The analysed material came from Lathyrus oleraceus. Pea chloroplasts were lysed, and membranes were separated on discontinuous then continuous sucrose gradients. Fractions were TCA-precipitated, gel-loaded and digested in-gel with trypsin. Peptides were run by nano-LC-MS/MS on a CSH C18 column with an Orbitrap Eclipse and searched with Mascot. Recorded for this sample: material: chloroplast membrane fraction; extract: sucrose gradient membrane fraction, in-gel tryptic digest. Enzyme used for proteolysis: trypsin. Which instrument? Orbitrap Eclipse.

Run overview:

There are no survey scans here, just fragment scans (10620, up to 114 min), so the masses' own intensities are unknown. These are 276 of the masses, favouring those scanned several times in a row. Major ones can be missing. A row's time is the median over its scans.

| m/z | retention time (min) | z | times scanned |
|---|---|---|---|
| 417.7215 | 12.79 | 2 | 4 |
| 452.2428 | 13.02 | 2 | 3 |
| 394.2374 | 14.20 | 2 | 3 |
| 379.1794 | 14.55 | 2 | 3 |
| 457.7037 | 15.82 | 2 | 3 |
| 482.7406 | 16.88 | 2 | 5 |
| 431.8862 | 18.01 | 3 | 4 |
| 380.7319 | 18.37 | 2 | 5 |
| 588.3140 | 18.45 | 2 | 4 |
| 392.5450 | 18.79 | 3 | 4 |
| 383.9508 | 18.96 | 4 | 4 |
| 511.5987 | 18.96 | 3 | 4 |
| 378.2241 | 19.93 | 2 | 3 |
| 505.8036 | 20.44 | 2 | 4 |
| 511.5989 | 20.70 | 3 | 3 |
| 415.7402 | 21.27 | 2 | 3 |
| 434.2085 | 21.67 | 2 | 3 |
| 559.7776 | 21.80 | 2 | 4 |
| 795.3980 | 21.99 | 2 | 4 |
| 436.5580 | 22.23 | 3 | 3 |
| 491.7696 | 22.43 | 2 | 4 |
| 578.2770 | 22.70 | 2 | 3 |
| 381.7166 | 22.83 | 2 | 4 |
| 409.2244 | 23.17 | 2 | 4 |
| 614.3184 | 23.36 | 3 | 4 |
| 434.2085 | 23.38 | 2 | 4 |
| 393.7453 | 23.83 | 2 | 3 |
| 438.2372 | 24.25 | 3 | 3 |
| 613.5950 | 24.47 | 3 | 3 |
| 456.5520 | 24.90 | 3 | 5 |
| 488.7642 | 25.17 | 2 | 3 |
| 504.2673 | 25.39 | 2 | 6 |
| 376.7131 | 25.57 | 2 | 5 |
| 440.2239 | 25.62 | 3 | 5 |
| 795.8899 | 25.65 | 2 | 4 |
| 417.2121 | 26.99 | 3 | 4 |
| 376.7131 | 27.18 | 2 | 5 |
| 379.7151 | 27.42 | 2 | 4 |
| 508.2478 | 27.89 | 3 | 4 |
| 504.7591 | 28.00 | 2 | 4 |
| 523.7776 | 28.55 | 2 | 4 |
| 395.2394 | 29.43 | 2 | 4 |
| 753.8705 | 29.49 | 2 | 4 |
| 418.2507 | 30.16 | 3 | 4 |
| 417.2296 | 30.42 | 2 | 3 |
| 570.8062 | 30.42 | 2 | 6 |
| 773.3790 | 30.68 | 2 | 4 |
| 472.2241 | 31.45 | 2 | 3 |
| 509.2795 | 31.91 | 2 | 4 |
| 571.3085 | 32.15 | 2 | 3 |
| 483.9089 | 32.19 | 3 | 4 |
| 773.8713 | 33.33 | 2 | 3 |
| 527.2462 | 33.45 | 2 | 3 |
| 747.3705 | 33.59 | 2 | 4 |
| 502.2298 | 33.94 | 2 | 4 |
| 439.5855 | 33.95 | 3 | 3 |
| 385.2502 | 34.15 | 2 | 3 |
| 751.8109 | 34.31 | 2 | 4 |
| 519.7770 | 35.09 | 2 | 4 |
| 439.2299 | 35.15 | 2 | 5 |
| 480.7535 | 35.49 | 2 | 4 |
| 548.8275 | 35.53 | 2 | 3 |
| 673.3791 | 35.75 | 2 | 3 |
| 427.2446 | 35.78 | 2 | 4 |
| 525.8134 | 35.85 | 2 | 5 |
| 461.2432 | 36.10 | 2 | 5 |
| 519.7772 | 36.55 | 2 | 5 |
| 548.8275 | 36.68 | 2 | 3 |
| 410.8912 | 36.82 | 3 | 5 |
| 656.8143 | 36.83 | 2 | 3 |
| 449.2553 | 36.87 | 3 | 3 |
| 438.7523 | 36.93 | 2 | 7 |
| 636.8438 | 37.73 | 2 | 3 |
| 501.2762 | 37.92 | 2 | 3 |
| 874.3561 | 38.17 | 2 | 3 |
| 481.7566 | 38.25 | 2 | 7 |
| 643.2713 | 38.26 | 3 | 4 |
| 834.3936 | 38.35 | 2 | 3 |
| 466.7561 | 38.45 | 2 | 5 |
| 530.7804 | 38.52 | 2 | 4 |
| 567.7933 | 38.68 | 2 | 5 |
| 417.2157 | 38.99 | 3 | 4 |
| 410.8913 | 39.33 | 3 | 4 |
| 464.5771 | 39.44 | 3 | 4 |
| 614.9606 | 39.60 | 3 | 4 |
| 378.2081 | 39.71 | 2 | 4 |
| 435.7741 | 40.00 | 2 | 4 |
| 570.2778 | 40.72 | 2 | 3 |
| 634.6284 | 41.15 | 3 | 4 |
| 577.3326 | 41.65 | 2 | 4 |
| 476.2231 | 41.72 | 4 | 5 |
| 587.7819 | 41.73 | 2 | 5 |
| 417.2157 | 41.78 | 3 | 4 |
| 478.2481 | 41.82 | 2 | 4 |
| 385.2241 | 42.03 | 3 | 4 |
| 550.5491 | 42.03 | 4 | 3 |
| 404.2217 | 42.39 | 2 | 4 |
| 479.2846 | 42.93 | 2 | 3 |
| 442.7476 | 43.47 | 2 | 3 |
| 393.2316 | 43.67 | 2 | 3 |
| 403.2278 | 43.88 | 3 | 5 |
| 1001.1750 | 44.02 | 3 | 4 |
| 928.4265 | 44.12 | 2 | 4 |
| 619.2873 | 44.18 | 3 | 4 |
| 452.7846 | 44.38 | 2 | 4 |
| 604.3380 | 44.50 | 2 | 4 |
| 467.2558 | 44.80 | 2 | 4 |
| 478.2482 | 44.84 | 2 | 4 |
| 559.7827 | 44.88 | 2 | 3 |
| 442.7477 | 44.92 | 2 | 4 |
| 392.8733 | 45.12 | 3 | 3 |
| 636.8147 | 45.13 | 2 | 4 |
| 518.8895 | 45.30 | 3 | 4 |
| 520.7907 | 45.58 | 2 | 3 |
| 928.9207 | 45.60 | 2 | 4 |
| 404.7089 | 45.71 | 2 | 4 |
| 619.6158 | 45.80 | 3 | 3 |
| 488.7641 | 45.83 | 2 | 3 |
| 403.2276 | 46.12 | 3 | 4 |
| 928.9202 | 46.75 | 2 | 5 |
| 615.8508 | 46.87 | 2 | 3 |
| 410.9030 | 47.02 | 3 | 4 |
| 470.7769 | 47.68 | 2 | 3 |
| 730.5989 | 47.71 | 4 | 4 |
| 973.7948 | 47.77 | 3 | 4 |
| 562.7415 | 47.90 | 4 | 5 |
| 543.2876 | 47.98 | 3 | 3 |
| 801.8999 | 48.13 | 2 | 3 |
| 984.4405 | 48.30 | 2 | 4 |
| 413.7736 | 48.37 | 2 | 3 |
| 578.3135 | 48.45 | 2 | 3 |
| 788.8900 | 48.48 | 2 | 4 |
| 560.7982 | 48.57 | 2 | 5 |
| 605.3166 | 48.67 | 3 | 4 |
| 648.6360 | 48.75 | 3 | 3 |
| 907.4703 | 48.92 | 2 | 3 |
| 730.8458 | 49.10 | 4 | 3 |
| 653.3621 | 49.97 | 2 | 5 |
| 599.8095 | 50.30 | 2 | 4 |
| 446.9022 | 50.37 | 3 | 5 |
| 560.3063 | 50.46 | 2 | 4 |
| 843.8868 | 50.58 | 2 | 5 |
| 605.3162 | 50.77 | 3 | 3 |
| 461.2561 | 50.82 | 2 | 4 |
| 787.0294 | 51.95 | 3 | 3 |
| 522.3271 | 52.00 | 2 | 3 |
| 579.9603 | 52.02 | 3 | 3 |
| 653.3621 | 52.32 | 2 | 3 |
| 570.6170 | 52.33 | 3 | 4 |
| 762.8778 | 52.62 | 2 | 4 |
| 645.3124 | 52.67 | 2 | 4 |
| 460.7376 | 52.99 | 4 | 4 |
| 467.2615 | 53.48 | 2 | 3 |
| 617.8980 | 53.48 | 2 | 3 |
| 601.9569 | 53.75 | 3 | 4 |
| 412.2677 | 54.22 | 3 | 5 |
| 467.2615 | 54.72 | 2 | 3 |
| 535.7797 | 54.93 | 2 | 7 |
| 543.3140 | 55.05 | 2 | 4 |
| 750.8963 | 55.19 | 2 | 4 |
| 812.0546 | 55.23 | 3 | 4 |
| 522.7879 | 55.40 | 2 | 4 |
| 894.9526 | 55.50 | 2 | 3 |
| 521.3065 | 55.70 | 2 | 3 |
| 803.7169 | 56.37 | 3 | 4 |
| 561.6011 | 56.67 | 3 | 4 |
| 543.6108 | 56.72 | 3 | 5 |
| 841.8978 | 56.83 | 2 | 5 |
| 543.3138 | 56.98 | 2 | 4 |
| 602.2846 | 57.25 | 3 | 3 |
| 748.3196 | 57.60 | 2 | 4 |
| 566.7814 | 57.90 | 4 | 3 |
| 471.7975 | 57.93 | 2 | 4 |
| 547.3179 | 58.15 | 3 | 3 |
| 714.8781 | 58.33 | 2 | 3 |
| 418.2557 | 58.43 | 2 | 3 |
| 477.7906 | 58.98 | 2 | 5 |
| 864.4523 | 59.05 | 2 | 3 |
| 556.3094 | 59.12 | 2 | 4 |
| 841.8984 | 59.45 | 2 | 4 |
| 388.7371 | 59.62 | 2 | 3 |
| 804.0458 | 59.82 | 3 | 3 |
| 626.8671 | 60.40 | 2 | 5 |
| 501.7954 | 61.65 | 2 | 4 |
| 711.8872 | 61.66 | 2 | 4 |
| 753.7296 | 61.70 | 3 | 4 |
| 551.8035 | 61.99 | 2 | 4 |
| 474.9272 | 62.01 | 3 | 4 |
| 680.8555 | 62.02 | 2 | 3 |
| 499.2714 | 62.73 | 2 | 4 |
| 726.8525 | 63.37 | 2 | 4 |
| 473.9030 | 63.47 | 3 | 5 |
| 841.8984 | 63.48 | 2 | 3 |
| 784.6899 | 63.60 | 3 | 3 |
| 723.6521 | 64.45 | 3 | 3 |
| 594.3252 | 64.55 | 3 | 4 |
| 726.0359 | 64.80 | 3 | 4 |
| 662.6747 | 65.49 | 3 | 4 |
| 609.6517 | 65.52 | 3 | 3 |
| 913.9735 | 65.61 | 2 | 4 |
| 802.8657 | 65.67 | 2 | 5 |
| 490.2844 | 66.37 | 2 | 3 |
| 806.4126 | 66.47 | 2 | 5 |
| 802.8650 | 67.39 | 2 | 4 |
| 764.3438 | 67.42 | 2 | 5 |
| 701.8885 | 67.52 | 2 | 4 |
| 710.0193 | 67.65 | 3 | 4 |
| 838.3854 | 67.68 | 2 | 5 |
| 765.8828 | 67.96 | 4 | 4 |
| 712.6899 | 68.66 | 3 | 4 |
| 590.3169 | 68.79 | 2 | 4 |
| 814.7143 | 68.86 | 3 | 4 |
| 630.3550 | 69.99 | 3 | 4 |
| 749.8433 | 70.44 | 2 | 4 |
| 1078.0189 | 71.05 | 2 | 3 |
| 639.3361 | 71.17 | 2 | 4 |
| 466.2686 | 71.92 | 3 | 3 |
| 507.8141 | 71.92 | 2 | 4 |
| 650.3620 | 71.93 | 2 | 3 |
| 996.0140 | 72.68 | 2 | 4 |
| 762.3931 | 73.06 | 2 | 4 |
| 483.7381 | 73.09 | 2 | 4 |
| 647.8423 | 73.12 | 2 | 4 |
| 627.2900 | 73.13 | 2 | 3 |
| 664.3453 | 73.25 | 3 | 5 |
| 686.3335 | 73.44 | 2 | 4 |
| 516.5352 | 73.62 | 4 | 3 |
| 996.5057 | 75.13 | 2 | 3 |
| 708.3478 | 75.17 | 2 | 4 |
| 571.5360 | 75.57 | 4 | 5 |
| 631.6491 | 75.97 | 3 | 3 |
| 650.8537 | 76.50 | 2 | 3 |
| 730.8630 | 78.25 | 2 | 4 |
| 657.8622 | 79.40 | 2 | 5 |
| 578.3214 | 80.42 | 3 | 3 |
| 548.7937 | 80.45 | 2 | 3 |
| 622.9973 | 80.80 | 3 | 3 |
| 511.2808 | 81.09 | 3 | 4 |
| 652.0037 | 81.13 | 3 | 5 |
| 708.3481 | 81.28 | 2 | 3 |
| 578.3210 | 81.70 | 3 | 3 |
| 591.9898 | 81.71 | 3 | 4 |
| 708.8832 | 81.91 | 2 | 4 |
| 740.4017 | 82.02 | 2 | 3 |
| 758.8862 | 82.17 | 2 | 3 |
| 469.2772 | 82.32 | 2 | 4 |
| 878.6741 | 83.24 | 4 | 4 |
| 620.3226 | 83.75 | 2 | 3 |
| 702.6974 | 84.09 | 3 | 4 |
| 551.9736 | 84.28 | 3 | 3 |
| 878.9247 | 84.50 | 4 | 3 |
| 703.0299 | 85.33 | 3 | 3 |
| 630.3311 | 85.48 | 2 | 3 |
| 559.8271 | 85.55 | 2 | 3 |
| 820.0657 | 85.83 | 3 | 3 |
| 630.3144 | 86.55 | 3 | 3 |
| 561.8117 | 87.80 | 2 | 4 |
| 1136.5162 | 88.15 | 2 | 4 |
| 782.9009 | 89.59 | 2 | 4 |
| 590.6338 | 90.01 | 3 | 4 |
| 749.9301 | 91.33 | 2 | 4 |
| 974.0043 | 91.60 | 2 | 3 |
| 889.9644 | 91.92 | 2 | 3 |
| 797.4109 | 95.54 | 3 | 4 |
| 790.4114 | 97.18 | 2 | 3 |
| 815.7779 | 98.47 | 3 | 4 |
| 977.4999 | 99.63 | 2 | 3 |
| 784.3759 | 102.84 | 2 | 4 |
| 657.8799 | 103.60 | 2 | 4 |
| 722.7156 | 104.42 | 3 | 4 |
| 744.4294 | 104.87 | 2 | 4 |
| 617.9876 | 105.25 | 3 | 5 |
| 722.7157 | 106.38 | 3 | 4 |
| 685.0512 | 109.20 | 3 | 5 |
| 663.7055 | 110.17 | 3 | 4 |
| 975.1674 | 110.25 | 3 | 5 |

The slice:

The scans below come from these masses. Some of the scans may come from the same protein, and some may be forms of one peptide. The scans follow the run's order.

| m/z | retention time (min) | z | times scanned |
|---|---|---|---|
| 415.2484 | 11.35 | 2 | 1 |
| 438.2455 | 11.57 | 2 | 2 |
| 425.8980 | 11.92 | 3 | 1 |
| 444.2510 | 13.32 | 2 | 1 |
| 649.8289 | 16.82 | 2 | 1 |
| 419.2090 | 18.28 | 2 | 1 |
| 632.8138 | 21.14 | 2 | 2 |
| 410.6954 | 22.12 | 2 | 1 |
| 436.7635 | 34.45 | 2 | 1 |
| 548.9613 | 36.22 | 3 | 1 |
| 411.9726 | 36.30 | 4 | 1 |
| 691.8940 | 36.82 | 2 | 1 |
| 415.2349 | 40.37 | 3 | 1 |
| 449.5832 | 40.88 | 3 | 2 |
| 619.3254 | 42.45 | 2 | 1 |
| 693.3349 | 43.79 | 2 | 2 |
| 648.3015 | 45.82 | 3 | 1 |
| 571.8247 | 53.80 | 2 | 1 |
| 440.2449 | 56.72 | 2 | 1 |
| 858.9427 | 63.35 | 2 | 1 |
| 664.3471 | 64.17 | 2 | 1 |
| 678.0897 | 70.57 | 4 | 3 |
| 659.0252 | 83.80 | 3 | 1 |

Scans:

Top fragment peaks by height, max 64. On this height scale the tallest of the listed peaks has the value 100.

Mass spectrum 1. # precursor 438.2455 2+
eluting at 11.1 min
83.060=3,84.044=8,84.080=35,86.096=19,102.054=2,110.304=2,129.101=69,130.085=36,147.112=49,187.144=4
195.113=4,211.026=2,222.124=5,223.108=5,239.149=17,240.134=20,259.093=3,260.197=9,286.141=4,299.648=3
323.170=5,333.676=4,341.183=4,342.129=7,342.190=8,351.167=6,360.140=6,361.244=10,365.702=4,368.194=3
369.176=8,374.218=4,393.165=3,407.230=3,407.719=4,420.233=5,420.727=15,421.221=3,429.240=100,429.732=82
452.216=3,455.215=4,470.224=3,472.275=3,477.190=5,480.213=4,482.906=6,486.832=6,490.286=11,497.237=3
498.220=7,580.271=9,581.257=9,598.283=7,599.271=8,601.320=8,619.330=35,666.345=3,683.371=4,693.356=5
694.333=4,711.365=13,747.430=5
Best hit: QKEETIK (prob. 99%)
Source protein: ATP synthase subunit b', chloroplastic (KIW84_020201, A0A9D5B718)
Fragment annotation:
- 147.112: y1
- 260.197: y2
- 361.244: y3
- 490.286: y4
- 619.330: y5
- 747.430: y6
- 374.218: y6++
- 129.101: y1-H2O
- 130.085: y1-NH3
- 472.275: y4-H2O
- 601.320: y5-H2O
- 365.702: y6-NH3++
- 239.149: b2-H2O
- 240.134: b2-NH3
- 368.194: b3-H2O
- 369.176: b3-NH3
- 497.237: b4-H2O
- 498.220: b4-NH3
- 598.283: b5-H2O
- 599.271: b5-NH3
- 299.648: b5-H2O++
- 711.365: b6-H2O
- 429.240: p-H2O++
- 429.732: p-NH3++
- 259.093: int. EE
- 342.129: int. EET-H2O
- 360.140: int. EET
- 84.044: imm. E-H2O
- 84.080: imm. K-NH3
- 86.096: imm. L/I
- 102.054: imm. E

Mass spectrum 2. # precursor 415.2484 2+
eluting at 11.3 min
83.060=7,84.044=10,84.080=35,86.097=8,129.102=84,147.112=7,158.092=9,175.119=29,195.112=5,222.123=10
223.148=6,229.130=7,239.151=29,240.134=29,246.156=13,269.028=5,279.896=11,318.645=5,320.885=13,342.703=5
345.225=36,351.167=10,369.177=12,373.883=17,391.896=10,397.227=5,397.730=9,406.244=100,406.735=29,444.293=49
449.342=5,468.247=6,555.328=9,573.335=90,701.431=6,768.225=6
Best hit: QKEVVAR (prob. 99%)
Source protein: Uncharacterized protein (KIW84_064018, A0A9D5AAH8)
Fragment annotation:
- 175.119: y1
- 246.156: y2
- 345.225: y3
- 444.293: y4
- 573.335: y5
- 701.431: y6
- 158.092: y1-NH3
- 229.130: y2-NH3
- 555.328: y5-H2O
- 342.703: y6-NH3++
- 239.151: b2-H2O
- 240.134: b2-NH3
- 369.177: b3-NH3
- 468.247: b4-NH3
- 406.244: p-H2O++
- 406.735: p-NH3++
- 84.044: imm. E-H2O
- 84.080: imm. K-NH3

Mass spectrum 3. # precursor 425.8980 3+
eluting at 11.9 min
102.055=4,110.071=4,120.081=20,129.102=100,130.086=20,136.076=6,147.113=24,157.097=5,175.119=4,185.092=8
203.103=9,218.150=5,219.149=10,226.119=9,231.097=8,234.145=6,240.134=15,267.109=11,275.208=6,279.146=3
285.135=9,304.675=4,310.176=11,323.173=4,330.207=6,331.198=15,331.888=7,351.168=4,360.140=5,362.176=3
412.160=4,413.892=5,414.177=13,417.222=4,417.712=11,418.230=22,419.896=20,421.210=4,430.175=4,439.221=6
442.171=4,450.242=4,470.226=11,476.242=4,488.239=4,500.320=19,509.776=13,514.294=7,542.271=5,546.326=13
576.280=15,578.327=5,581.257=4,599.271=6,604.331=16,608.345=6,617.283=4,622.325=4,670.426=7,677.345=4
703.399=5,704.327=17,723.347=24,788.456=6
Best hit: EKTEEIKSPSK (prob. 99%)
Source protein: DUF1279 domain-containing protein (KIW84_074367, A0A9D4VSM0)
Fragment annotation:
- 147.113: y1
- 234.145: y2
- 331.198: y3
- 418.230: y4
- 546.326: y5
- 330.207: y6++
- 788.456: y7
- 509.776: y9++
- 488.239: b4
- 617.283: b5
- 129.102: y1-H2O
- 130.086: y1-NH3
- 157.097: y3-H2O++
- 450.242: y8-H2O++
- 240.134: b2-H2O
- 470.226: b4-H2O
- 599.271: b5-H2O
- 102.055: a1
- 419.896: p-H2O+++
- 360.140: int. TEE

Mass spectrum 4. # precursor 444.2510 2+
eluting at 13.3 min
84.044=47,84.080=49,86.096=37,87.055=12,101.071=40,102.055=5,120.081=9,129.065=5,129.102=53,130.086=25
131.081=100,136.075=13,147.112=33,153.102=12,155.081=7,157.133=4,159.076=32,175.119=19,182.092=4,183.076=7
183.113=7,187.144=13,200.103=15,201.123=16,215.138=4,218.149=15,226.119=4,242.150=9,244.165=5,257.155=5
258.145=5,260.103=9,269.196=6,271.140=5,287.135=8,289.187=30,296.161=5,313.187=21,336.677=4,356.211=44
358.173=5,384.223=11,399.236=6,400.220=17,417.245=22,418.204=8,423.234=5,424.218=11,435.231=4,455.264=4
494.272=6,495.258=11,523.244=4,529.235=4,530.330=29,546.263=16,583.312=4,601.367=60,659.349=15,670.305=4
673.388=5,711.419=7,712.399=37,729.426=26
Best hit: SAQALQAAK (prob. 99%)
Source protein: Uncharacterized protein (KIW84_073813, A0A9D4ZW25)
Fragment annotation:
- 147.112: y1
- 218.149: y2
- 289.187: y3
- 417.245: y4
- 530.330: y5
- 601.367: y6
- 729.426: y7
- 159.076: b2
- 287.135: b3
- 358.173: b4
- 129.102: y1-H2O
- 130.086: y1-NH3
- 201.123: y2-NH3
- 399.236: y4-H2O
- 400.220: y4-NH3
- 257.155: y5-NH3++
- 712.399: y7-NH3
- 131.081: a2
- 200.103: int. AQ
- 242.150: int. LQ
- 271.140: int. AQA
- 313.187: int. QAL
- 384.223: int. AQAL
- 84.044: imm. Q-NH3
- 84.080: imm. K-NH3
- 86.096: imm. L/I
- 101.071: imm. Q

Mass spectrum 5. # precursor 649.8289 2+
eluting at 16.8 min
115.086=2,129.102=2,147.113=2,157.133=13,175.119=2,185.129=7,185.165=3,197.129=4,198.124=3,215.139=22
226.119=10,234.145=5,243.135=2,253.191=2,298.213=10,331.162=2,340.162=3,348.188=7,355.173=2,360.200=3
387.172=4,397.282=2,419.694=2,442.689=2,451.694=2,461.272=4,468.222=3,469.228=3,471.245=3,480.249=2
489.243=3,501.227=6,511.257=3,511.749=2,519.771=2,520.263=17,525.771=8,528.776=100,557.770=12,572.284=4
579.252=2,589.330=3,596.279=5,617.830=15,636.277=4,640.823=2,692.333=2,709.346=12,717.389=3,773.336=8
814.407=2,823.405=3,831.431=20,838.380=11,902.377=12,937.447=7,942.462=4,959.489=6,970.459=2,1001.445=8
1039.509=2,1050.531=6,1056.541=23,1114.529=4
Best hit: AILVEHM[Oxidation]EGQR (prob. 99%)
Source protein: Photosynthetic NDH subunit of subcomplex B 4, chloroplastic (KIW84_055528, A0A9D5AFW4)
Fragment annotation:
- 175.119: y1
- 360.200: y3
- 489.243: y4
- 636.277: y5
- 773.336: y6
- 387.172: y6++
- 902.377: y7
- 451.694: y7++
- 1001.445: y8
- 501.227: y8++
- 1114.529: y9
- 557.770: y9++
- 185.129: b2
- 298.213: b3
- 397.282: b4
- 355.173: y6-CH4SO++
- 838.380: y7-CH4SO
- 419.694: y7-CH4SO++
- 442.689: y7-H2O++
- 937.447: y8-CH4SO
- 469.228: y8-CH4SO++
- 1050.531: y9-CH4SO
- 525.771: y9-CH4SO++
- 157.133: a2
- 617.830: p-CH4SO++
- 640.823: p-H2O++

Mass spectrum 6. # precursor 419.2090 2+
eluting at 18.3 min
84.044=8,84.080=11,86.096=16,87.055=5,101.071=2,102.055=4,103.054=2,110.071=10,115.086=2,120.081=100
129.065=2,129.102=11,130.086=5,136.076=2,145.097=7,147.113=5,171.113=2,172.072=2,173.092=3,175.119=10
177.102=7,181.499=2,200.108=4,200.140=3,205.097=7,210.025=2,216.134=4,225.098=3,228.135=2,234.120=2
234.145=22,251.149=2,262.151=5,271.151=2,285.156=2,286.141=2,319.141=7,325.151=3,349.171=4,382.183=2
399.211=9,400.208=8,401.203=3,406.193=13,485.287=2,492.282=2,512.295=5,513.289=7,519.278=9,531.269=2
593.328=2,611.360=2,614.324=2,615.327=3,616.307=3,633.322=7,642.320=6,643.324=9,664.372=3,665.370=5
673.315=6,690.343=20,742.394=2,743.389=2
Best hit: FGNLGDSK (prob. 99%)
Source protein: DUF155 domain-containing protein (KIW84_062478, A0A9D4W5Z6)
Fragment annotation:
- 147.113: y1
- 234.145: y2
- 349.171: y3
- 406.193: y4
- 519.278: y5
- 633.322: y6
- 690.343: y7
- 205.097: b2
- 319.141: b3
- 129.102: y1-H2O
- 130.086: y1-NH3
- 216.134: y2-H2O
- 673.315: y7-NH3
- 177.102: a2
- 171.113: int. LG
- 172.072: int. GN
- 200.140: int. NL-CO
- 228.135: int. NL
- 285.156: int. GNL
- 286.141: int. LGD
- 84.080: imm. K-NH3
- 86.096: imm. L/I
- 87.055: imm. N
- 120.081: imm. F

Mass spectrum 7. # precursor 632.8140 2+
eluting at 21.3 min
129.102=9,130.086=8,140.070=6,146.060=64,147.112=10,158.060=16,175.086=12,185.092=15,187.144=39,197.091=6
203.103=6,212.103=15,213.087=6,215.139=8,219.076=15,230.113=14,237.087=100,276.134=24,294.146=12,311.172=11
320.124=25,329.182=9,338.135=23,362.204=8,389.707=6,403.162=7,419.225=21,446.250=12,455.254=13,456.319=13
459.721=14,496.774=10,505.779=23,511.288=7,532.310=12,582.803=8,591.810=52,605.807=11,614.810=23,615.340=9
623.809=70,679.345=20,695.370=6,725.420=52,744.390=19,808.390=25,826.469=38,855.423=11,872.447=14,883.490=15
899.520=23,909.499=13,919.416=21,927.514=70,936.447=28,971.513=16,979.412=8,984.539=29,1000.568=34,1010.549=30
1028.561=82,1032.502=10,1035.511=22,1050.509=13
Best hit: QTVQEM[Oxidation]LGSGAK (prob. 99%)
Source protein: ATP synthase subunit O, mitochondrial (KIW84_055786, A0A9D5AKD5)
Fragment annotation:
- 147.112: y1
- 362.204: y4
- 419.225: y5
- 532.310: y6
- 679.345: y7
- 808.390: y8
- 936.447: y9
- 1035.511: y10
- 230.113: b2
- 329.182: b3
- 129.102: y1-H2O
- 130.086: y1-NH3
- 744.390: y8-CH4SO
- 872.447: y9-CH4SO
- 919.416: y9-NH3
- 459.721: y9-H2O++
- 971.513: y10-CH4SO
- 212.103: b2-H2O
- 213.087: b2-NH3
- 311.172: b3-H2O
- 623.809: p-H2O++

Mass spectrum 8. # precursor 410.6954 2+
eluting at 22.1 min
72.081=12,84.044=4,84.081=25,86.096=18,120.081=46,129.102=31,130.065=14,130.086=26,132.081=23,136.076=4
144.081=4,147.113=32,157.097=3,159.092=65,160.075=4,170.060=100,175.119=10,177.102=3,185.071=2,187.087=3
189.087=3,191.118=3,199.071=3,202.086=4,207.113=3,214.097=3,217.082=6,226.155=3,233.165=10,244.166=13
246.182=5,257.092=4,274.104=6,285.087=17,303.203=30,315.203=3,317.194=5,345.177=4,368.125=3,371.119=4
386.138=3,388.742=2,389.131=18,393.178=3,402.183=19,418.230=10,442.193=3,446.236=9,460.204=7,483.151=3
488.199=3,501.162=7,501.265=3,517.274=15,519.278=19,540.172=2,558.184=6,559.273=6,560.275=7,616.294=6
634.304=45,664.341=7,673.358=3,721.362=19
Best hit: WDTDGVK (prob. 99%)
Source protein: Uncharacterized protein (KIW84_064018, A0A9D5AAH8)
Fragment annotation:
- 147.113: y1
- 246.182: y2
- 303.203: y3
- 418.230: y4
- 519.278: y5
- 634.304: y6
- 129.102: y1-H2O
- 130.086: y1-NH3
- 501.265: y5-H2O
- 616.294: y6-H2O
- 402.183: p-NH3++
- 274.104: int. TDG
- 389.131: int. DTDG
- 72.081: imm. V
- 84.081: imm. K-NH3
- 159.092: imm. W

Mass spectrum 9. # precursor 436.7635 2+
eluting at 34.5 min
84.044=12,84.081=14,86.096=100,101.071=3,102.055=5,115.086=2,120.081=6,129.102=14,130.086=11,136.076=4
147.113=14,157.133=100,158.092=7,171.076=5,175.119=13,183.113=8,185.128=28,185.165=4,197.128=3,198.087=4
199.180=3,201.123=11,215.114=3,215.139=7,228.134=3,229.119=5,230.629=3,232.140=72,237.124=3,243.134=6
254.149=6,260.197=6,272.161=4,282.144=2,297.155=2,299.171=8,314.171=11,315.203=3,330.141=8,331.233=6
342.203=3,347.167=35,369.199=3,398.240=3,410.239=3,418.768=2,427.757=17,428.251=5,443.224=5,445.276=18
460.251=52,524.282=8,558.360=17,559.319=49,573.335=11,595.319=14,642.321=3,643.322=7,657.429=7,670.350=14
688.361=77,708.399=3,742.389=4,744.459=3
Best hit: QSVINALK (prob. 99%)
Source protein: NADP-dependent oxidoreductase domain-containing protein (KIW84_055380, A0A9D4X078)
Fragment annotation:
- 147.113: y1
- 260.197: y2
- 331.233: y3
- 445.276: y4
- 558.360: y5
- 657.429: y6
- 744.459: y7
- 428.251: b4
- 129.102: y1-H2O
- 130.086: y1-NH3
- 198.087: b2-H2O
- 297.155: b3-H2O
- 410.239: b4-H2O
- 524.282: b5-H2O
- 595.319: b6-H2O
- 708.399: b7-H2O
- 101.071: a1
- 427.757: p-H2O++
- 299.171: int. INA
- 398.240: int. VINA
- 84.044: imm. Q-NH3
- 84.081: imm. K-NH3
- 86.096: imm. L/I

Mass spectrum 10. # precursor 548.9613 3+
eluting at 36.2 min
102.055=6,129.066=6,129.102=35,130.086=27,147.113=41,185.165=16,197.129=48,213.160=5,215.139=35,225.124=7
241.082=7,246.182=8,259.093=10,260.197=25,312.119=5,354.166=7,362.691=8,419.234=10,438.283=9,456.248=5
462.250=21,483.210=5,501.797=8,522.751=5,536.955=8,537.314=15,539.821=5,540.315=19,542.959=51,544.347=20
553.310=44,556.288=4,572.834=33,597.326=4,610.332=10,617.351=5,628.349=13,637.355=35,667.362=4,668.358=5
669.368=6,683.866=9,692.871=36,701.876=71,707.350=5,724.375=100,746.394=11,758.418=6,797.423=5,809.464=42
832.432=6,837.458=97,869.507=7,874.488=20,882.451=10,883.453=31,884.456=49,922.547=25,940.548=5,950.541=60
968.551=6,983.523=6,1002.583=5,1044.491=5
Best hit: EIEEAAKKEEELVK (prob. 99%)
Source protein: Photosynthetic NDH subunit of subcomplex B 4, chloroplastic (KIW84_055528, A0A9D5AFW4)
Fragment annotation:
- 147.113: y1
- 246.182: y2
- 617.351: y5
- 746.394: y6
- 874.488: y7
- 1002.583: y8
- 501.797: y8++
- 537.314: y9++
- 572.834: y10++
- 637.355: y11++
- 701.876: y12++
- 758.418: y13++
- 129.102: y1-H2O
- 130.086: y1-NH3
- 628.349: y11-H2O++
- 692.871: y12-H2O++
- 225.124: b2-H2O
- 354.166: b3-H2O
- 483.210: b4-H2O
- 882.451: b8-NH3
- 102.055: a1
- 215.139: a2
- 542.959: p-H2O+++
Further peaks fit a co-eluting peptide: RAPIDGNLLK (2+, m/z 548.83): y2 260.197, b4 438.283, y5 544.347, b5 553.310, b6 610.332, b7 724.375, b8 837.458, y8 869.507, y9 940.548, b9 950.541

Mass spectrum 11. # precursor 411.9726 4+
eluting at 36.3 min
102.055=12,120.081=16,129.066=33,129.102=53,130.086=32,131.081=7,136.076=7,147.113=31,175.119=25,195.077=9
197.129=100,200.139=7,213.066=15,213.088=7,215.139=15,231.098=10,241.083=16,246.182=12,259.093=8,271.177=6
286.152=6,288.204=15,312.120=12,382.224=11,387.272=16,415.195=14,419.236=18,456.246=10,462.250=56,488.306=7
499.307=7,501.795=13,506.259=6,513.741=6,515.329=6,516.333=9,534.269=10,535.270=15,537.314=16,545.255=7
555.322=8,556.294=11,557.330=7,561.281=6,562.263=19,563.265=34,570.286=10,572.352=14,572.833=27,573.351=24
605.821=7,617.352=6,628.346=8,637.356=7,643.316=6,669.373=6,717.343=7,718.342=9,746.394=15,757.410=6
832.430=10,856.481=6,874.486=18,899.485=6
Same neutral mass as scan 10, in a different charge state and at about the same time. The peaks in common include that scan's y2, y5, y6, y7, y8++, y9++, y10++ and y11++.
Best hit: EIEEAAKKEEELVK (prob. 95%)
Source protein: Photosynthetic NDH subunit of subcomplex B 4, chloroplastic (KIW84_055528, A0A9D5AFW4)
Fragment annotation:
- 147.113: y1
- 246.182: y2
- 488.306: y4
- 617.352: y5
- 746.394: y6
- 874.486: y7
- 501.795: y8++
- 537.314: y9++
- 572.833: y10++
- 382.224: y10+++
- 637.356: y11++
- 899.485: b8
- 129.102: y1-H2O
- 130.086: y1-NH3
- 856.481: y7-H2O
- 628.346: y11-H2O++
- 506.259: b9-NH3++
- 570.286: b10-H2O++
- 102.055: a1
- 215.139: a2
- 271.177: int. AAK
Further peaks fit a co-eluting peptide: EREFPGQVLR (3+, m/z 410.89): y1 175.119, b2 286.152, y2 288.204, y3 387.272, b3 415.195, y4 515.329, b4 562.263, y5 572.352

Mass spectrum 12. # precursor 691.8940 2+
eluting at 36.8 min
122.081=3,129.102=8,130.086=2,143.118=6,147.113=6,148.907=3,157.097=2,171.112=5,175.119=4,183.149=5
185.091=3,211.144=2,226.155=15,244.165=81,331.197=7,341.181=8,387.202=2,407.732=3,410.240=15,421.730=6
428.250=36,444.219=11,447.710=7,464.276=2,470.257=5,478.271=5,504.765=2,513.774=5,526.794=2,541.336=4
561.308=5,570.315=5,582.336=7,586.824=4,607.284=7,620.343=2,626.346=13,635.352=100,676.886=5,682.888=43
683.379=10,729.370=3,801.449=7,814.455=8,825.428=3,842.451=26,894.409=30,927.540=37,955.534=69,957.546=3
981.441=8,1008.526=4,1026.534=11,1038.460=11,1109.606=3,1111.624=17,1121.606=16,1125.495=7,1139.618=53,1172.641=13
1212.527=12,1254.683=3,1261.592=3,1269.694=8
Best hit: IPSQRPYIPSPK (prob. 99%)
Source protein: Protein TIC 62, chloroplastic (TIC62, Q8SKU2)
Fragment annotation:
- 147.113: y1
- 244.165: y2
- 331.197: y3
- 428.250: y4
- 541.336: y5
- 801.449: y7
- 957.546: y8
- 1172.641: y10
- 586.824: y10++
- 1269.694: y11
- 635.352: y11++
- 211.144: b2
- 582.336: b5
- 842.451: b7
- 421.730: b7++
- 955.534: b8
- 478.271: b8++
- 526.794: b9++
- 1139.618: b10
- 570.315: b10++
- 129.102: y1-H2O
- 130.086: y1-NH3
- 226.155: y2-H2O
- 410.240: y4-H2O
- 626.346: y11-H2O++
- 825.428: b7-NH3
- 1121.606: b10-H2O
- 561.308: b10-H2O++
- 183.149: a2
- 814.455: a7
- 927.540: a8
- 1111.624: a10
- 682.888: p-H2O++
- 683.379: p-NH3++
- 157.097: int. PS-CO
- 185.091: int. PS
- 729.370: int. PSQRPY

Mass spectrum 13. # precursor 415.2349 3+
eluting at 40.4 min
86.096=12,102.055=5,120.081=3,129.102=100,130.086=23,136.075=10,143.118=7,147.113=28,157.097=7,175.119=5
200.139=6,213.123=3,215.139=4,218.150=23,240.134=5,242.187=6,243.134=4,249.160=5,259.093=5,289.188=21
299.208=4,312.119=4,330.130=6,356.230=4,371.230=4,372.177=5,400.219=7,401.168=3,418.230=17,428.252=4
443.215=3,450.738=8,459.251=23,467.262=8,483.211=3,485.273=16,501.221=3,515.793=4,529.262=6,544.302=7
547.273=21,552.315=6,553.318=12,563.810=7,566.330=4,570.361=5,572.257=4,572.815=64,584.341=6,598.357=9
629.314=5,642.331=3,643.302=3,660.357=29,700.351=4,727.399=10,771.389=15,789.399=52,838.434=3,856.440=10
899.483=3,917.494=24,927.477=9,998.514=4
Best hit: VGGLKEIEEAAK (prob. 99%)
Source protein: Photosynthetic NDH subunit of subcomplex B 4, chloroplastic (KIW84_055528, A0A9D5AFW4)
Fragment annotation:
- 147.113: y1
- 218.150: y2
- 289.188: y3
- 418.230: y4
- 547.273: y5
- 660.357: y6
- 789.399: y7
- 917.494: y8
- 459.251: y8++
- 515.793: y9++
- 544.302: y10++
- 572.815: y11++
- 157.097: b2
- 584.341: b6
- 130.086: y1-NH3
- 200.139: y2-H2O
- 400.219: y4-H2O
- 529.262: y5-H2O
- 771.389: y7-H2O
- 899.483: y8-H2O
- 450.738: y8-NH3++
- 563.810: y11-H2O++
- 566.330: b6-H2O
- 129.102: a2
- 215.139: int. EI-CO
- 242.187: int. LK
- 243.134: int. EI
- 259.093: int. EE
- 299.208: int. GLK
- 312.119: int. EEA-H2O
- 330.130: int. EEA
- 356.230: int. GGLK
- 371.230: int. LKE
- 372.177: int. EIE
- 401.168: int. EEAA
- 428.252: int. GLKE
- 443.215: int. IEEA
- 501.221: int. EIEE
- 86.096: imm. L/I
- 102.055: imm. E

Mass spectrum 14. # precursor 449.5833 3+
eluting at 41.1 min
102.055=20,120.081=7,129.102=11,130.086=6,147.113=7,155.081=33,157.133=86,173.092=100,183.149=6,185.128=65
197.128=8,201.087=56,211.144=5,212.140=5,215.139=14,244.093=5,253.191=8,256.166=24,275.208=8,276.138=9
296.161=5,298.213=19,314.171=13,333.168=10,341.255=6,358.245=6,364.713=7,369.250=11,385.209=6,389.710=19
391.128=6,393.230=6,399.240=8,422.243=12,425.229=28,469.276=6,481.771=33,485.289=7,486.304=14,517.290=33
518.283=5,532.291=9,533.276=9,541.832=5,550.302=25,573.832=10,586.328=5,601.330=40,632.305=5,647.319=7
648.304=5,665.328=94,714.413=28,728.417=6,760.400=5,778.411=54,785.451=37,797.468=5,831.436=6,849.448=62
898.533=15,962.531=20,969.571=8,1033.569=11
Best hit: AEIALALN[Deamidated]QM[Oxidation]KK (prob. 99%)
Source protein: ATP synthase subunit b', chloroplastic (KIW84_020201, A0A9D5B718)
Fragment annotation:
- 147.113: y1
- 275.208: y2
- 422.243: y3
- 550.302: y4
- 665.328: y5
- 333.168: y5++
- 778.411: y6
- 389.710: y6++
- 849.448: y7
- 425.229: y7++
- 962.531: y8
- 481.771: y8++
- 1033.569: y9
- 517.290: y9++
- 573.832: y10++
- 201.087: b2
- 314.171: b3
- 385.209: b4
- 129.102: y1-H2O
- 130.086: y1-NH3
- 358.245: y3-CH4SO
- 486.304: y4-CH4SO
- 532.291: y4-H2O
- 533.276: y4-NH3
- 601.330: y5-CH4SO
- 648.304: y5-NH3
- 714.413: y6-CH4SO
- 785.451: y7-CH4SO
- 393.230: y7-CH4SO++
- 898.533: y8-CH4SO
- 969.571: y9-CH4SO
- 485.289: y9-CH4SO++
- 541.832: y10-CH4SO++
- 296.161: b3-H2O
- 173.092: a2
- 157.133: int. IA-CO
- 185.128: int. IA
- 244.093: int. N[Deamidated]Q
- 256.166: int. ALA
- 276.138: int. M[Oxidation]K
- 298.213: int. IAL
- 369.250: int. IALA
- 391.128: int. N[Deamidated]QM[Oxidation]
- 102.055: imm. E

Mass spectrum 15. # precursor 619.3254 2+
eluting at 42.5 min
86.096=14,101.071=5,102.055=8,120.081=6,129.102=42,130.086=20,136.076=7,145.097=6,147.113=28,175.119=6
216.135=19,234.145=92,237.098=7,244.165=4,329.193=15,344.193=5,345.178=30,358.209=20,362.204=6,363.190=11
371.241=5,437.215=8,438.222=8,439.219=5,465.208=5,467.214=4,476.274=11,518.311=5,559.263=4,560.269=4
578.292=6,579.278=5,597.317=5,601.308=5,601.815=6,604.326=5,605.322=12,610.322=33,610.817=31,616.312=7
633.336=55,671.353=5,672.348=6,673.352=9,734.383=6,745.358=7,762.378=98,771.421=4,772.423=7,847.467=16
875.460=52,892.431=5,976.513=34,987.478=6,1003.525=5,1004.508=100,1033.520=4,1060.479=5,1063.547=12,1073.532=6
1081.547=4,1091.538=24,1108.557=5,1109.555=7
Best hit: none found
Several fragments fit a peptide of similar m/z: RLTFDEIQSK (2+, m/z 618.83): y1 147.113, y2 234.145, y3 362.204, b3 371.241, b4 518.311, y5 604.326, b5 633.336, b6 762.378, b7 875.460, b8 1003.525

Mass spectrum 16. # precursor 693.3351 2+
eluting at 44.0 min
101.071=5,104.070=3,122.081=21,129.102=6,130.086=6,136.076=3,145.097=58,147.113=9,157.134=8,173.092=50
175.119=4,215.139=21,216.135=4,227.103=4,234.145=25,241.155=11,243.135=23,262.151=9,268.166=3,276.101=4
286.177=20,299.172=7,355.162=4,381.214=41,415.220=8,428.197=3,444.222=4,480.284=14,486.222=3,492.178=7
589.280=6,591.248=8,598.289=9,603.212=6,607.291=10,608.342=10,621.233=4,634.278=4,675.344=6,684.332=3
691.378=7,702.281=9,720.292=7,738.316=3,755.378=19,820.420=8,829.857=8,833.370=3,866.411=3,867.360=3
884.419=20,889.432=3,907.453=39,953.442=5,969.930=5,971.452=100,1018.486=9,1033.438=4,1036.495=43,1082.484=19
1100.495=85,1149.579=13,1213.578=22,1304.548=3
Best hit: TAIESEM[Oxidation]QVFSK (prob. 99%)
Source protein: SLH domain-containing protein (KIW84_012805, A0A9D5BIE7)
Fragment annotation:
- 147.113: y1
- 234.145: y2
- 381.214: y3
- 480.284: y4
- 608.342: y5
- 755.378: y6
- 884.419: y7
- 971.452: y8
- 1100.495: y9
- 1213.578: y10
- 607.291: y10++
- 173.092: b2
- 286.177: b3
- 415.220: b4
- 129.102: y1-H2O
- 130.086: y1-NH3
- 216.135: y2-H2O
- 691.378: y6-CH4SO
- 820.420: y7-CH4SO
- 866.411: y7-H2O
- 907.453: y8-CH4SO
- 953.442: y8-H2O
- 1036.495: y9-CH4SO
- 1082.484: y9-H2O
- 1149.579: y10-CH4SO
- 598.289: y10-H2O++
- 268.166: b3-H2O
- 145.097: a2
- 684.332: p-H2O++
- 215.139: int. IE-CO
- 243.135: int. IE
- 276.101: int. M[Oxidation]Q
- 492.178: int. SEM[Oxidation]Q
- 101.071: imm. Q

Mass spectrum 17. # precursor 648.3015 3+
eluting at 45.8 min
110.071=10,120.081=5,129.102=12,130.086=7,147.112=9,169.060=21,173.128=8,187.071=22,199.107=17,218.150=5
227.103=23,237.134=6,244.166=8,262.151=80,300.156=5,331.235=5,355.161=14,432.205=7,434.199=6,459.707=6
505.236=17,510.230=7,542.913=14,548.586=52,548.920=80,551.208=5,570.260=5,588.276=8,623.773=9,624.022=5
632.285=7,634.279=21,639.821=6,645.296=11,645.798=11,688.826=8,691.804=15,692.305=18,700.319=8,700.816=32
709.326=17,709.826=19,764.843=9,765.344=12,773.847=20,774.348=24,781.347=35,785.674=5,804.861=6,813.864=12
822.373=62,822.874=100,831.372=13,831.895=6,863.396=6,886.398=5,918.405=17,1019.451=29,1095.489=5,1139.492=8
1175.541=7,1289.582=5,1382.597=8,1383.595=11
Best hit: Q[Deamidated]GLPEQNGVTHFEAGDSR (prob. 98%)
Source protein: Photosystem I reaction center subunit V, chloroplastic (KIW84_056487, A0A9D4WYF2)
Fragment annotation:
- 262.151: y2
- 434.199: y4
- 505.236: y5
- 634.279: y6
- 781.347: y7
- 918.405: y8
- 459.707: y8++
- 1019.451: y9
- 510.230: y9++
- 1175.541: y11
- 588.276: y11++
- 1289.582: y12
- 645.296: y12++
- 709.326: y13++
- 773.847: y14++
- 822.373: y15++
- 548.586: y15+++
- 187.071: b2
- 300.156: b3
- 700.319: y13-H2O++
- 700.816: y13-NH3++
- 764.843: y14-H2O++
- 813.864: y15-NH3++
- 169.060: b2-H2O
- 199.107: int. PE-CO
- 227.103: int. PE
- 355.161: int. PEQ
- 110.071: imm. H
- 120.081: imm. F
- 548.920: y15+++ M+1
- 645.798: y12++ M+1
- 709.826: y13++ M+1
- 765.344: y14-H2O++ M+1
- 774.348: y14++ M+1
- 822.874: y15++ M+1

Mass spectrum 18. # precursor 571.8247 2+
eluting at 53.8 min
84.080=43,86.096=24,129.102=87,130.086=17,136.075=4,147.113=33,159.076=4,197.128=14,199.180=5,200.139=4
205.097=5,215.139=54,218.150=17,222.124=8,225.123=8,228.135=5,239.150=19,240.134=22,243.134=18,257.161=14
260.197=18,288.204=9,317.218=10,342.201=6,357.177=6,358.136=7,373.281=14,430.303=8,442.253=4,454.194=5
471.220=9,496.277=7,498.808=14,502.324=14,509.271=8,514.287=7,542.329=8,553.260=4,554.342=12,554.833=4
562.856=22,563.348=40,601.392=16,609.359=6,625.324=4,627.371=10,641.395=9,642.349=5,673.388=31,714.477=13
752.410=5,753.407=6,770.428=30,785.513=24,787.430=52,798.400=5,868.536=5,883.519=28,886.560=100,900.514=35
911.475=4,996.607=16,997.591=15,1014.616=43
Best hit: LELNQDLGLK (prob. 99%)
Source protein: Protein kinase domain-containing protein (KIW84_074516, A0A9D4ZYQ1)
Fragment annotation:
- 147.113: y1
- 260.197: y2
- 317.218: y3
- 430.303: y4
- 673.388: y6
- 787.430: y7
- 900.514: y8
- 243.134: b2
- 129.102: y1-H2O
- 130.086: y1-NH3
- 225.123: b2-H2O
- 215.139: a2
- 357.177: int. ELN
- 358.136: int. NQD
- 471.220: int. LNQD
- 84.080: imm. K-NH3
- 86.096: imm. L/I

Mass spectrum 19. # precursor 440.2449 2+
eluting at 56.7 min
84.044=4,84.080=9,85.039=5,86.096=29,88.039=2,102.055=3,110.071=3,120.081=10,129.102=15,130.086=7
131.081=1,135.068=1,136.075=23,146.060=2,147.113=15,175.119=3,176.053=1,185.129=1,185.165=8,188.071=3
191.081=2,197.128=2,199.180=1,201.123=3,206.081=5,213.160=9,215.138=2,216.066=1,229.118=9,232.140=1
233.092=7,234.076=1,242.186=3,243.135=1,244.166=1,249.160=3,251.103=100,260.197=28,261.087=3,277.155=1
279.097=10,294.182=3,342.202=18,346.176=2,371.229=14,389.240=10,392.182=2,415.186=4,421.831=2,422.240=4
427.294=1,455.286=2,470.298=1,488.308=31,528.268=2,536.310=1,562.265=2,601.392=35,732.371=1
Best hit: DYIVELK (prob. 99%)
Source protein: Inactive ATP-dependent zinc metalloprotease FTSHI 1 (KIW84_070709, A0A9D4VH19)
Fragment annotation:
- 147.113: y1
- 260.197: y2
- 389.240: y3
- 488.308: y4
- 601.392: y5
- 279.097: b2
- 392.182: b3
- 129.102: y1-H2O
- 130.086: y1-NH3
- 242.186: y2-H2O
- 371.229: y3-H2O
- 470.298: y4-H2O
- 261.087: b2-H2O
- 88.039: a1
- 251.103: a2
- 185.165: int. IV-CO
- 201.123: int. VE-CO
- 213.160: int. IV
- 215.138: int. EL-CO
- 229.118: int. VE
- 243.135: int. EL
- 249.160: int. YI-CO
- 277.155: int. YI
- 342.202: int. IVE
- 455.286: int. IVEL
- 84.044: imm. E-H2O
- 84.080: imm. K-NH3
- 86.096: imm. L/I
- 102.055: imm. E
- 136.075: imm. Y

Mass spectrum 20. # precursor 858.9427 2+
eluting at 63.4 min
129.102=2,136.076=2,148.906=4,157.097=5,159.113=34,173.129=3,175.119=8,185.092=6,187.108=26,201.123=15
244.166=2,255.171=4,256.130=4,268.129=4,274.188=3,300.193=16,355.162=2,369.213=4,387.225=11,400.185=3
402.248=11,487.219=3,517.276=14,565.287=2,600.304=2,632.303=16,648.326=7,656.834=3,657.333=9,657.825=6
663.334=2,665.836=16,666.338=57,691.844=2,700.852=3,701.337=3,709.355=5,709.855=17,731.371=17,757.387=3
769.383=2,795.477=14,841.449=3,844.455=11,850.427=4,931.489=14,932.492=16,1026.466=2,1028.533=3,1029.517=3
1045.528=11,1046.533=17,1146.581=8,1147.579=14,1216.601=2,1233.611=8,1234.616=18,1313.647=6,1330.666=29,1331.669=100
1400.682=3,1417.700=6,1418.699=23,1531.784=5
Best hit: SVLSPSTNSLVDDQVR (prob. 99%)
Source protein: SLH domain-containing protein (KIW84_012805, A0A9D5BIE7)
Fragment annotation:
- 175.119: y1
- 274.188: y2
- 402.248: y3
- 517.276: y4
- 632.303: y5
- 731.371: y6
- 844.455: y7
- 931.489: y8
- 1045.528: y9
- 1146.581: y10
- 1233.611: y11
- 1330.666: y12
- 665.836: y12++
- 1417.700: y13
- 709.355: y13++
- 187.108: b2
- 300.193: b3
- 387.225: b4
- 1313.647: y12-NH3
- 656.834: y12-H2O++
- 1400.682: y13-NH3
- 757.387: y14-NH3++
- 369.213: b4-H2O
- 769.383: b8-NH3
- 159.113: a2
- 850.427: p-NH3++
- 157.097: int. SP-CO
- 173.129: int. LS-CO
- 185.092: int. SP
- 201.123: int. LS
- 400.185: int. PSTN
- 487.219: int. PSTNS
- 600.304: int. PSTNSL
- 932.492: y8 M+1

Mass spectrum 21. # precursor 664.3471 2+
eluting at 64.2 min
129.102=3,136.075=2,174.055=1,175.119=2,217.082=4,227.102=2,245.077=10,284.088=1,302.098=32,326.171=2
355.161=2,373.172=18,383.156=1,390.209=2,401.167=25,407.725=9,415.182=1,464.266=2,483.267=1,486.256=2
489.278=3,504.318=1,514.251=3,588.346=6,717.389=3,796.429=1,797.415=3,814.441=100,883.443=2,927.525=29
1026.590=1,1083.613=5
Best hit: DEGVIPEVVTNR (prob. 99%)
Source protein: Protein PAM68, chloroplastic (KIW84_024108, A0A9D4YFZ6)
Fragment annotation:
- 175.119: y1
- 390.209: y3
- 489.278: y4
- 588.346: y5
- 717.389: y6
- 814.441: y7
- 407.725: y7++
- 927.525: y8
- 464.266: y8++
- 1026.590: y9
- 1083.613: y10
- 245.077: b2
- 302.098: b3
- 401.167: b4
- 514.251: b5
- 796.429: y7-H2O
- 797.415: y7-NH3
- 284.088: b3-H2O
- 383.156: b4-H2O
- 217.082: a2
- 373.172: a4
- 486.256: a5
- 227.102: int. PE
- 326.171: int. PEV

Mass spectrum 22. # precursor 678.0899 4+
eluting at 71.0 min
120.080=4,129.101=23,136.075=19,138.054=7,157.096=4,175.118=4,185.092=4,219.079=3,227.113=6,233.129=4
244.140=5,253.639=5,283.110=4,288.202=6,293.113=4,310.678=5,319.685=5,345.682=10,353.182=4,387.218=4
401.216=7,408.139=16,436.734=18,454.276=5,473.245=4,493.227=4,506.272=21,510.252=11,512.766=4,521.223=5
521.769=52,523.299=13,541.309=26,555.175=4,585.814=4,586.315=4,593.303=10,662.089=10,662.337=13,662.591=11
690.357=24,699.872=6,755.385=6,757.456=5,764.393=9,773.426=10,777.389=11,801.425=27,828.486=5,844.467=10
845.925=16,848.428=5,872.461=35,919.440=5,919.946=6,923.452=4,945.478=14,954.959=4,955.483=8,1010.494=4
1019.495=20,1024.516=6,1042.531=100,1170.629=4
Best hit: SRPLSPYAM[Oxidation]YEDLKPPASPSPSFR (prob. 99%)
Source protein: Protein TIC 62, chloroplastic (TIC62, Q8SKU2)
Fragment annotation:
- 175.118: y1
- 506.272: y4
- 253.639: y4++
- 593.303: y5
- 690.357: y6
- 345.682: y6++
- 777.389: y7
- 848.428: y8
- 945.478: y9
- 473.245: y9++
- 1042.531: y10
- 521.769: y10++
- 1170.629: y11
- 585.814: y11++
- 699.872: y13++
- 764.393: y14++
- 845.925: y15++
- 919.440: y16++
- 954.959: y17++
- 244.140: b2
- 454.276: b4
- 541.309: b5
- 319.685: b6++
- 801.425: b7
- 401.216: b7++
- 872.461: b8
- 436.734: b8++
- 1019.495: b9
- 510.252: b9++
- 1010.494: b18++
- 1024.516: y10-H2O
- 512.766: y10-H2O++
- 755.385: y14-H2O++
- 227.113: b2-NH3
- 523.299: b5-H2O
- 310.678: b6-H2O++
- 773.426: a7
- 844.467: a8
- 662.089: p-CH4SO++++
- 157.096: int. SP-CO
- 185.092: int. SP
- 219.079: int. AM[Oxidation]
- 293.113: int. YE
- 353.182: int. PPAS
- 408.139: int. YED
- 521.223: int. YEDL
- 555.175: int. M[Oxidation]YED
- 120.080: imm. F
- 136.075: imm. Y
- 586.315: y11++ M+1
- 662.337: p-CH4SO++++ M+1
- 662.591: p-CH4SO++++ M+2
- 919.946: y16++ M+1

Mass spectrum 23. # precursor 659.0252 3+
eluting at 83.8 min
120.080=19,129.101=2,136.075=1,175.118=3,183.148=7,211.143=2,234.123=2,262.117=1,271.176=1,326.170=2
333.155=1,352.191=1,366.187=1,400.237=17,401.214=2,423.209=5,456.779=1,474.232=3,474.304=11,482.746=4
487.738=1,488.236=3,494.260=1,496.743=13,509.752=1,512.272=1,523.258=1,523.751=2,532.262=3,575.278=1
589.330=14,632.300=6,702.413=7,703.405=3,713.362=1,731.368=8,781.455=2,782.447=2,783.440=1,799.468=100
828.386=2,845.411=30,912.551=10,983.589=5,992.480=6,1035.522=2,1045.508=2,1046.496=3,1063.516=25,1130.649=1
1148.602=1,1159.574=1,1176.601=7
Best hit: KGSGASSGVNFAIPIDSVIR (prob. 99%)
Source protein: Protease Do-like 5 (KIW84_015113, A0A9D5BPN0)
Fragment annotation:
- 175.118: y1
- 474.304: y4
- 589.330: y5
- 702.413: y6
- 799.468: y7
- 400.237: y7++
- 912.551: y8
- 456.779: y8++
- 983.589: y9
- 1130.649: y10
- 401.214: b5
- 575.278: b7
- 632.300: b8
- 731.368: b9
- 366.187: b9++
- 845.411: b10
- 423.209: b10++
- 992.480: b11
- 496.743: b11++
- 1063.516: b12
- 532.262: b12++
- 1176.601: b13
- 271.176: y2-NH3
- 781.455: y7-H2O
- 782.447: y7-NH3
- 713.362: b9-H2O
- 828.386: b10-NH3
- 487.738: b11-H2O++
- 1045.508: b12-H2O
- 1046.496: b12-NH3
- 523.258: b12-H2O++
- 523.751: b12-NH3++
- 1159.574: b13-NH3
- 1035.522: a12
- 1148.602: a13
- 183.148: int. IP-CO
- 211.143: int. IP
- 234.123: int. NF-CO
- 262.117: int. NF
- 326.170: int. PID
- 333.155: int. NFA
- 512.272: int. PIDSV
- 120.080: imm. F

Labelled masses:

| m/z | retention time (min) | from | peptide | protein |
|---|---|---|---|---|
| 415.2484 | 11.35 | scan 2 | QKEVVAR | Uncharacterized protein (A0A9D5AAH8) |
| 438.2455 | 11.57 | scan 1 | QKEETIK | ATP synthase subunit b', chloroplastic (A0A9D5B718) |
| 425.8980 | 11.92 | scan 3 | EKTEEIKSPSK | DUF1279 domain-containing protein (A0A9D4VSM0) |
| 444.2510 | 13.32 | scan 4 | SAQALQAAK | Uncharacterized protein (A0A9D4ZW25) |
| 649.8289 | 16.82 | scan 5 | AILVEHM[Oxidation]EGQR | Photosynthetic NDH subunit of subcomplex B 4, chloroplastic (A0A9D5AFW4) |
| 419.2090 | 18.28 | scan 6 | FGNLGDSK | DUF155 domain-containing protein (A0A9D4W5Z6) |
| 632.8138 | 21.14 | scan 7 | QTVQEM[Oxidation]LGSGAK | ATP synthase subunit O, mitochondrial (A0A9D5AKD5) |
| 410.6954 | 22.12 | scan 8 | WDTDGVK | Uncharacterized protein (A0A9D5AAH8) |
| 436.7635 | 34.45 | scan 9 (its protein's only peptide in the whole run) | QSVINALK | NADP-dependent oxidoreductase domain-containing protein (A0A9D4X078) (rests on one peptide) |
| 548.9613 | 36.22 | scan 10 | EIEEAAKKEEELVK | Photosynthetic NDH subunit of subcomplex B 4, chloroplastic (A0A9D5AFW4) |
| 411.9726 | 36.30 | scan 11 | EIEEAAKKEEELVK | Photosynthetic NDH subunit of subcomplex B 4, chloroplastic (A0A9D5AFW4) |
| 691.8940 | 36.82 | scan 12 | IPSQRPYIPSPK | TIC62 |
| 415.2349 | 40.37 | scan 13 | VGGLKEIEEAAK | Photosynthetic NDH subunit of subcomplex B 4, chloroplastic (A0A9D5AFW4) |
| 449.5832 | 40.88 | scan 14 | AEIALALN[Deamidated]QM[Oxidation]KK | ATP synthase subunit b', chloroplastic (A0A9D5B718) |
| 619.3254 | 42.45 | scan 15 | unknown | - |
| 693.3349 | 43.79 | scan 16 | TAIESEM[Oxidation]QVFSK | SLH domain-containing protein (A0A9D5BIE7) |
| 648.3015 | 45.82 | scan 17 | Q[Deamidated]GLPEQNGVTHFEAGDSR | Photosystem I reaction center subunit V, chloroplastic (A0A9D4WYF2) |
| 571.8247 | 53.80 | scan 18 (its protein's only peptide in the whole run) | LELNQDLGLK | Protein kinase domain-containing protein (A0A9D4ZYQ1) (rests on one peptide) |
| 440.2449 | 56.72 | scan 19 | DYIVELK | Inactive ATP-dependent zinc metalloprotease FTSHI 1 (A0A9D4VH19) |
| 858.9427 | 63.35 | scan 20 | SVLSPSTNSLVDDQVR | SLH domain-containing protein (A0A9D5BIE7) |
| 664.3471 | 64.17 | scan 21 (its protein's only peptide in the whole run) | DEGVIPEVVTNR | Protein PAM68, chloroplastic (A0A9D4YFZ6) (rests on one peptide) |
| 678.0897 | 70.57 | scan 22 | SRPLSPYAM[Oxidation]YEDLKPPASPSPSFR | TIC62 |
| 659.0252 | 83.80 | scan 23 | KGSGASSGVNFAIPIDSVIR | Protease Do-like 5 (A0A9D5BPN0) |

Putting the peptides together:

- Scans 1 and 14: 2 peptides of ATP synthase subunit b', chloroplastic (KIW84_020201, A0A9D5B718). These scans cover residues 199-210 and 241-247 of its 268 residues.
- Scans 2 and 8: 2 peptides of Uncharacterized protein (KIW84_064018, A0A9D5AAH8). These scans cover residues 122-128 and 230-236 of its 247 residues.
- Scans 5, 10, 11 and 13: 3 peptides of Photosynthetic NDH subunit of subcomplex B 4, chloroplastic (KIW84_055528, A0A9D5AFW4). These scans cover residues 72-82 and 169-187 of its 187 residues.
- Scans 12 and 22: 2 peptides of Protein TIC 62, chloroplastic (TIC62, Q8SKU2). These scans cover residues 333-344 and 509-532 of its 534 residues.
- Scans 16 and 20: 2 peptides of SLH domain-containing protein (KIW84_012805, A0A9D5BIE7). These scans cover residues 397-412 and 745-756 of its 983 residues.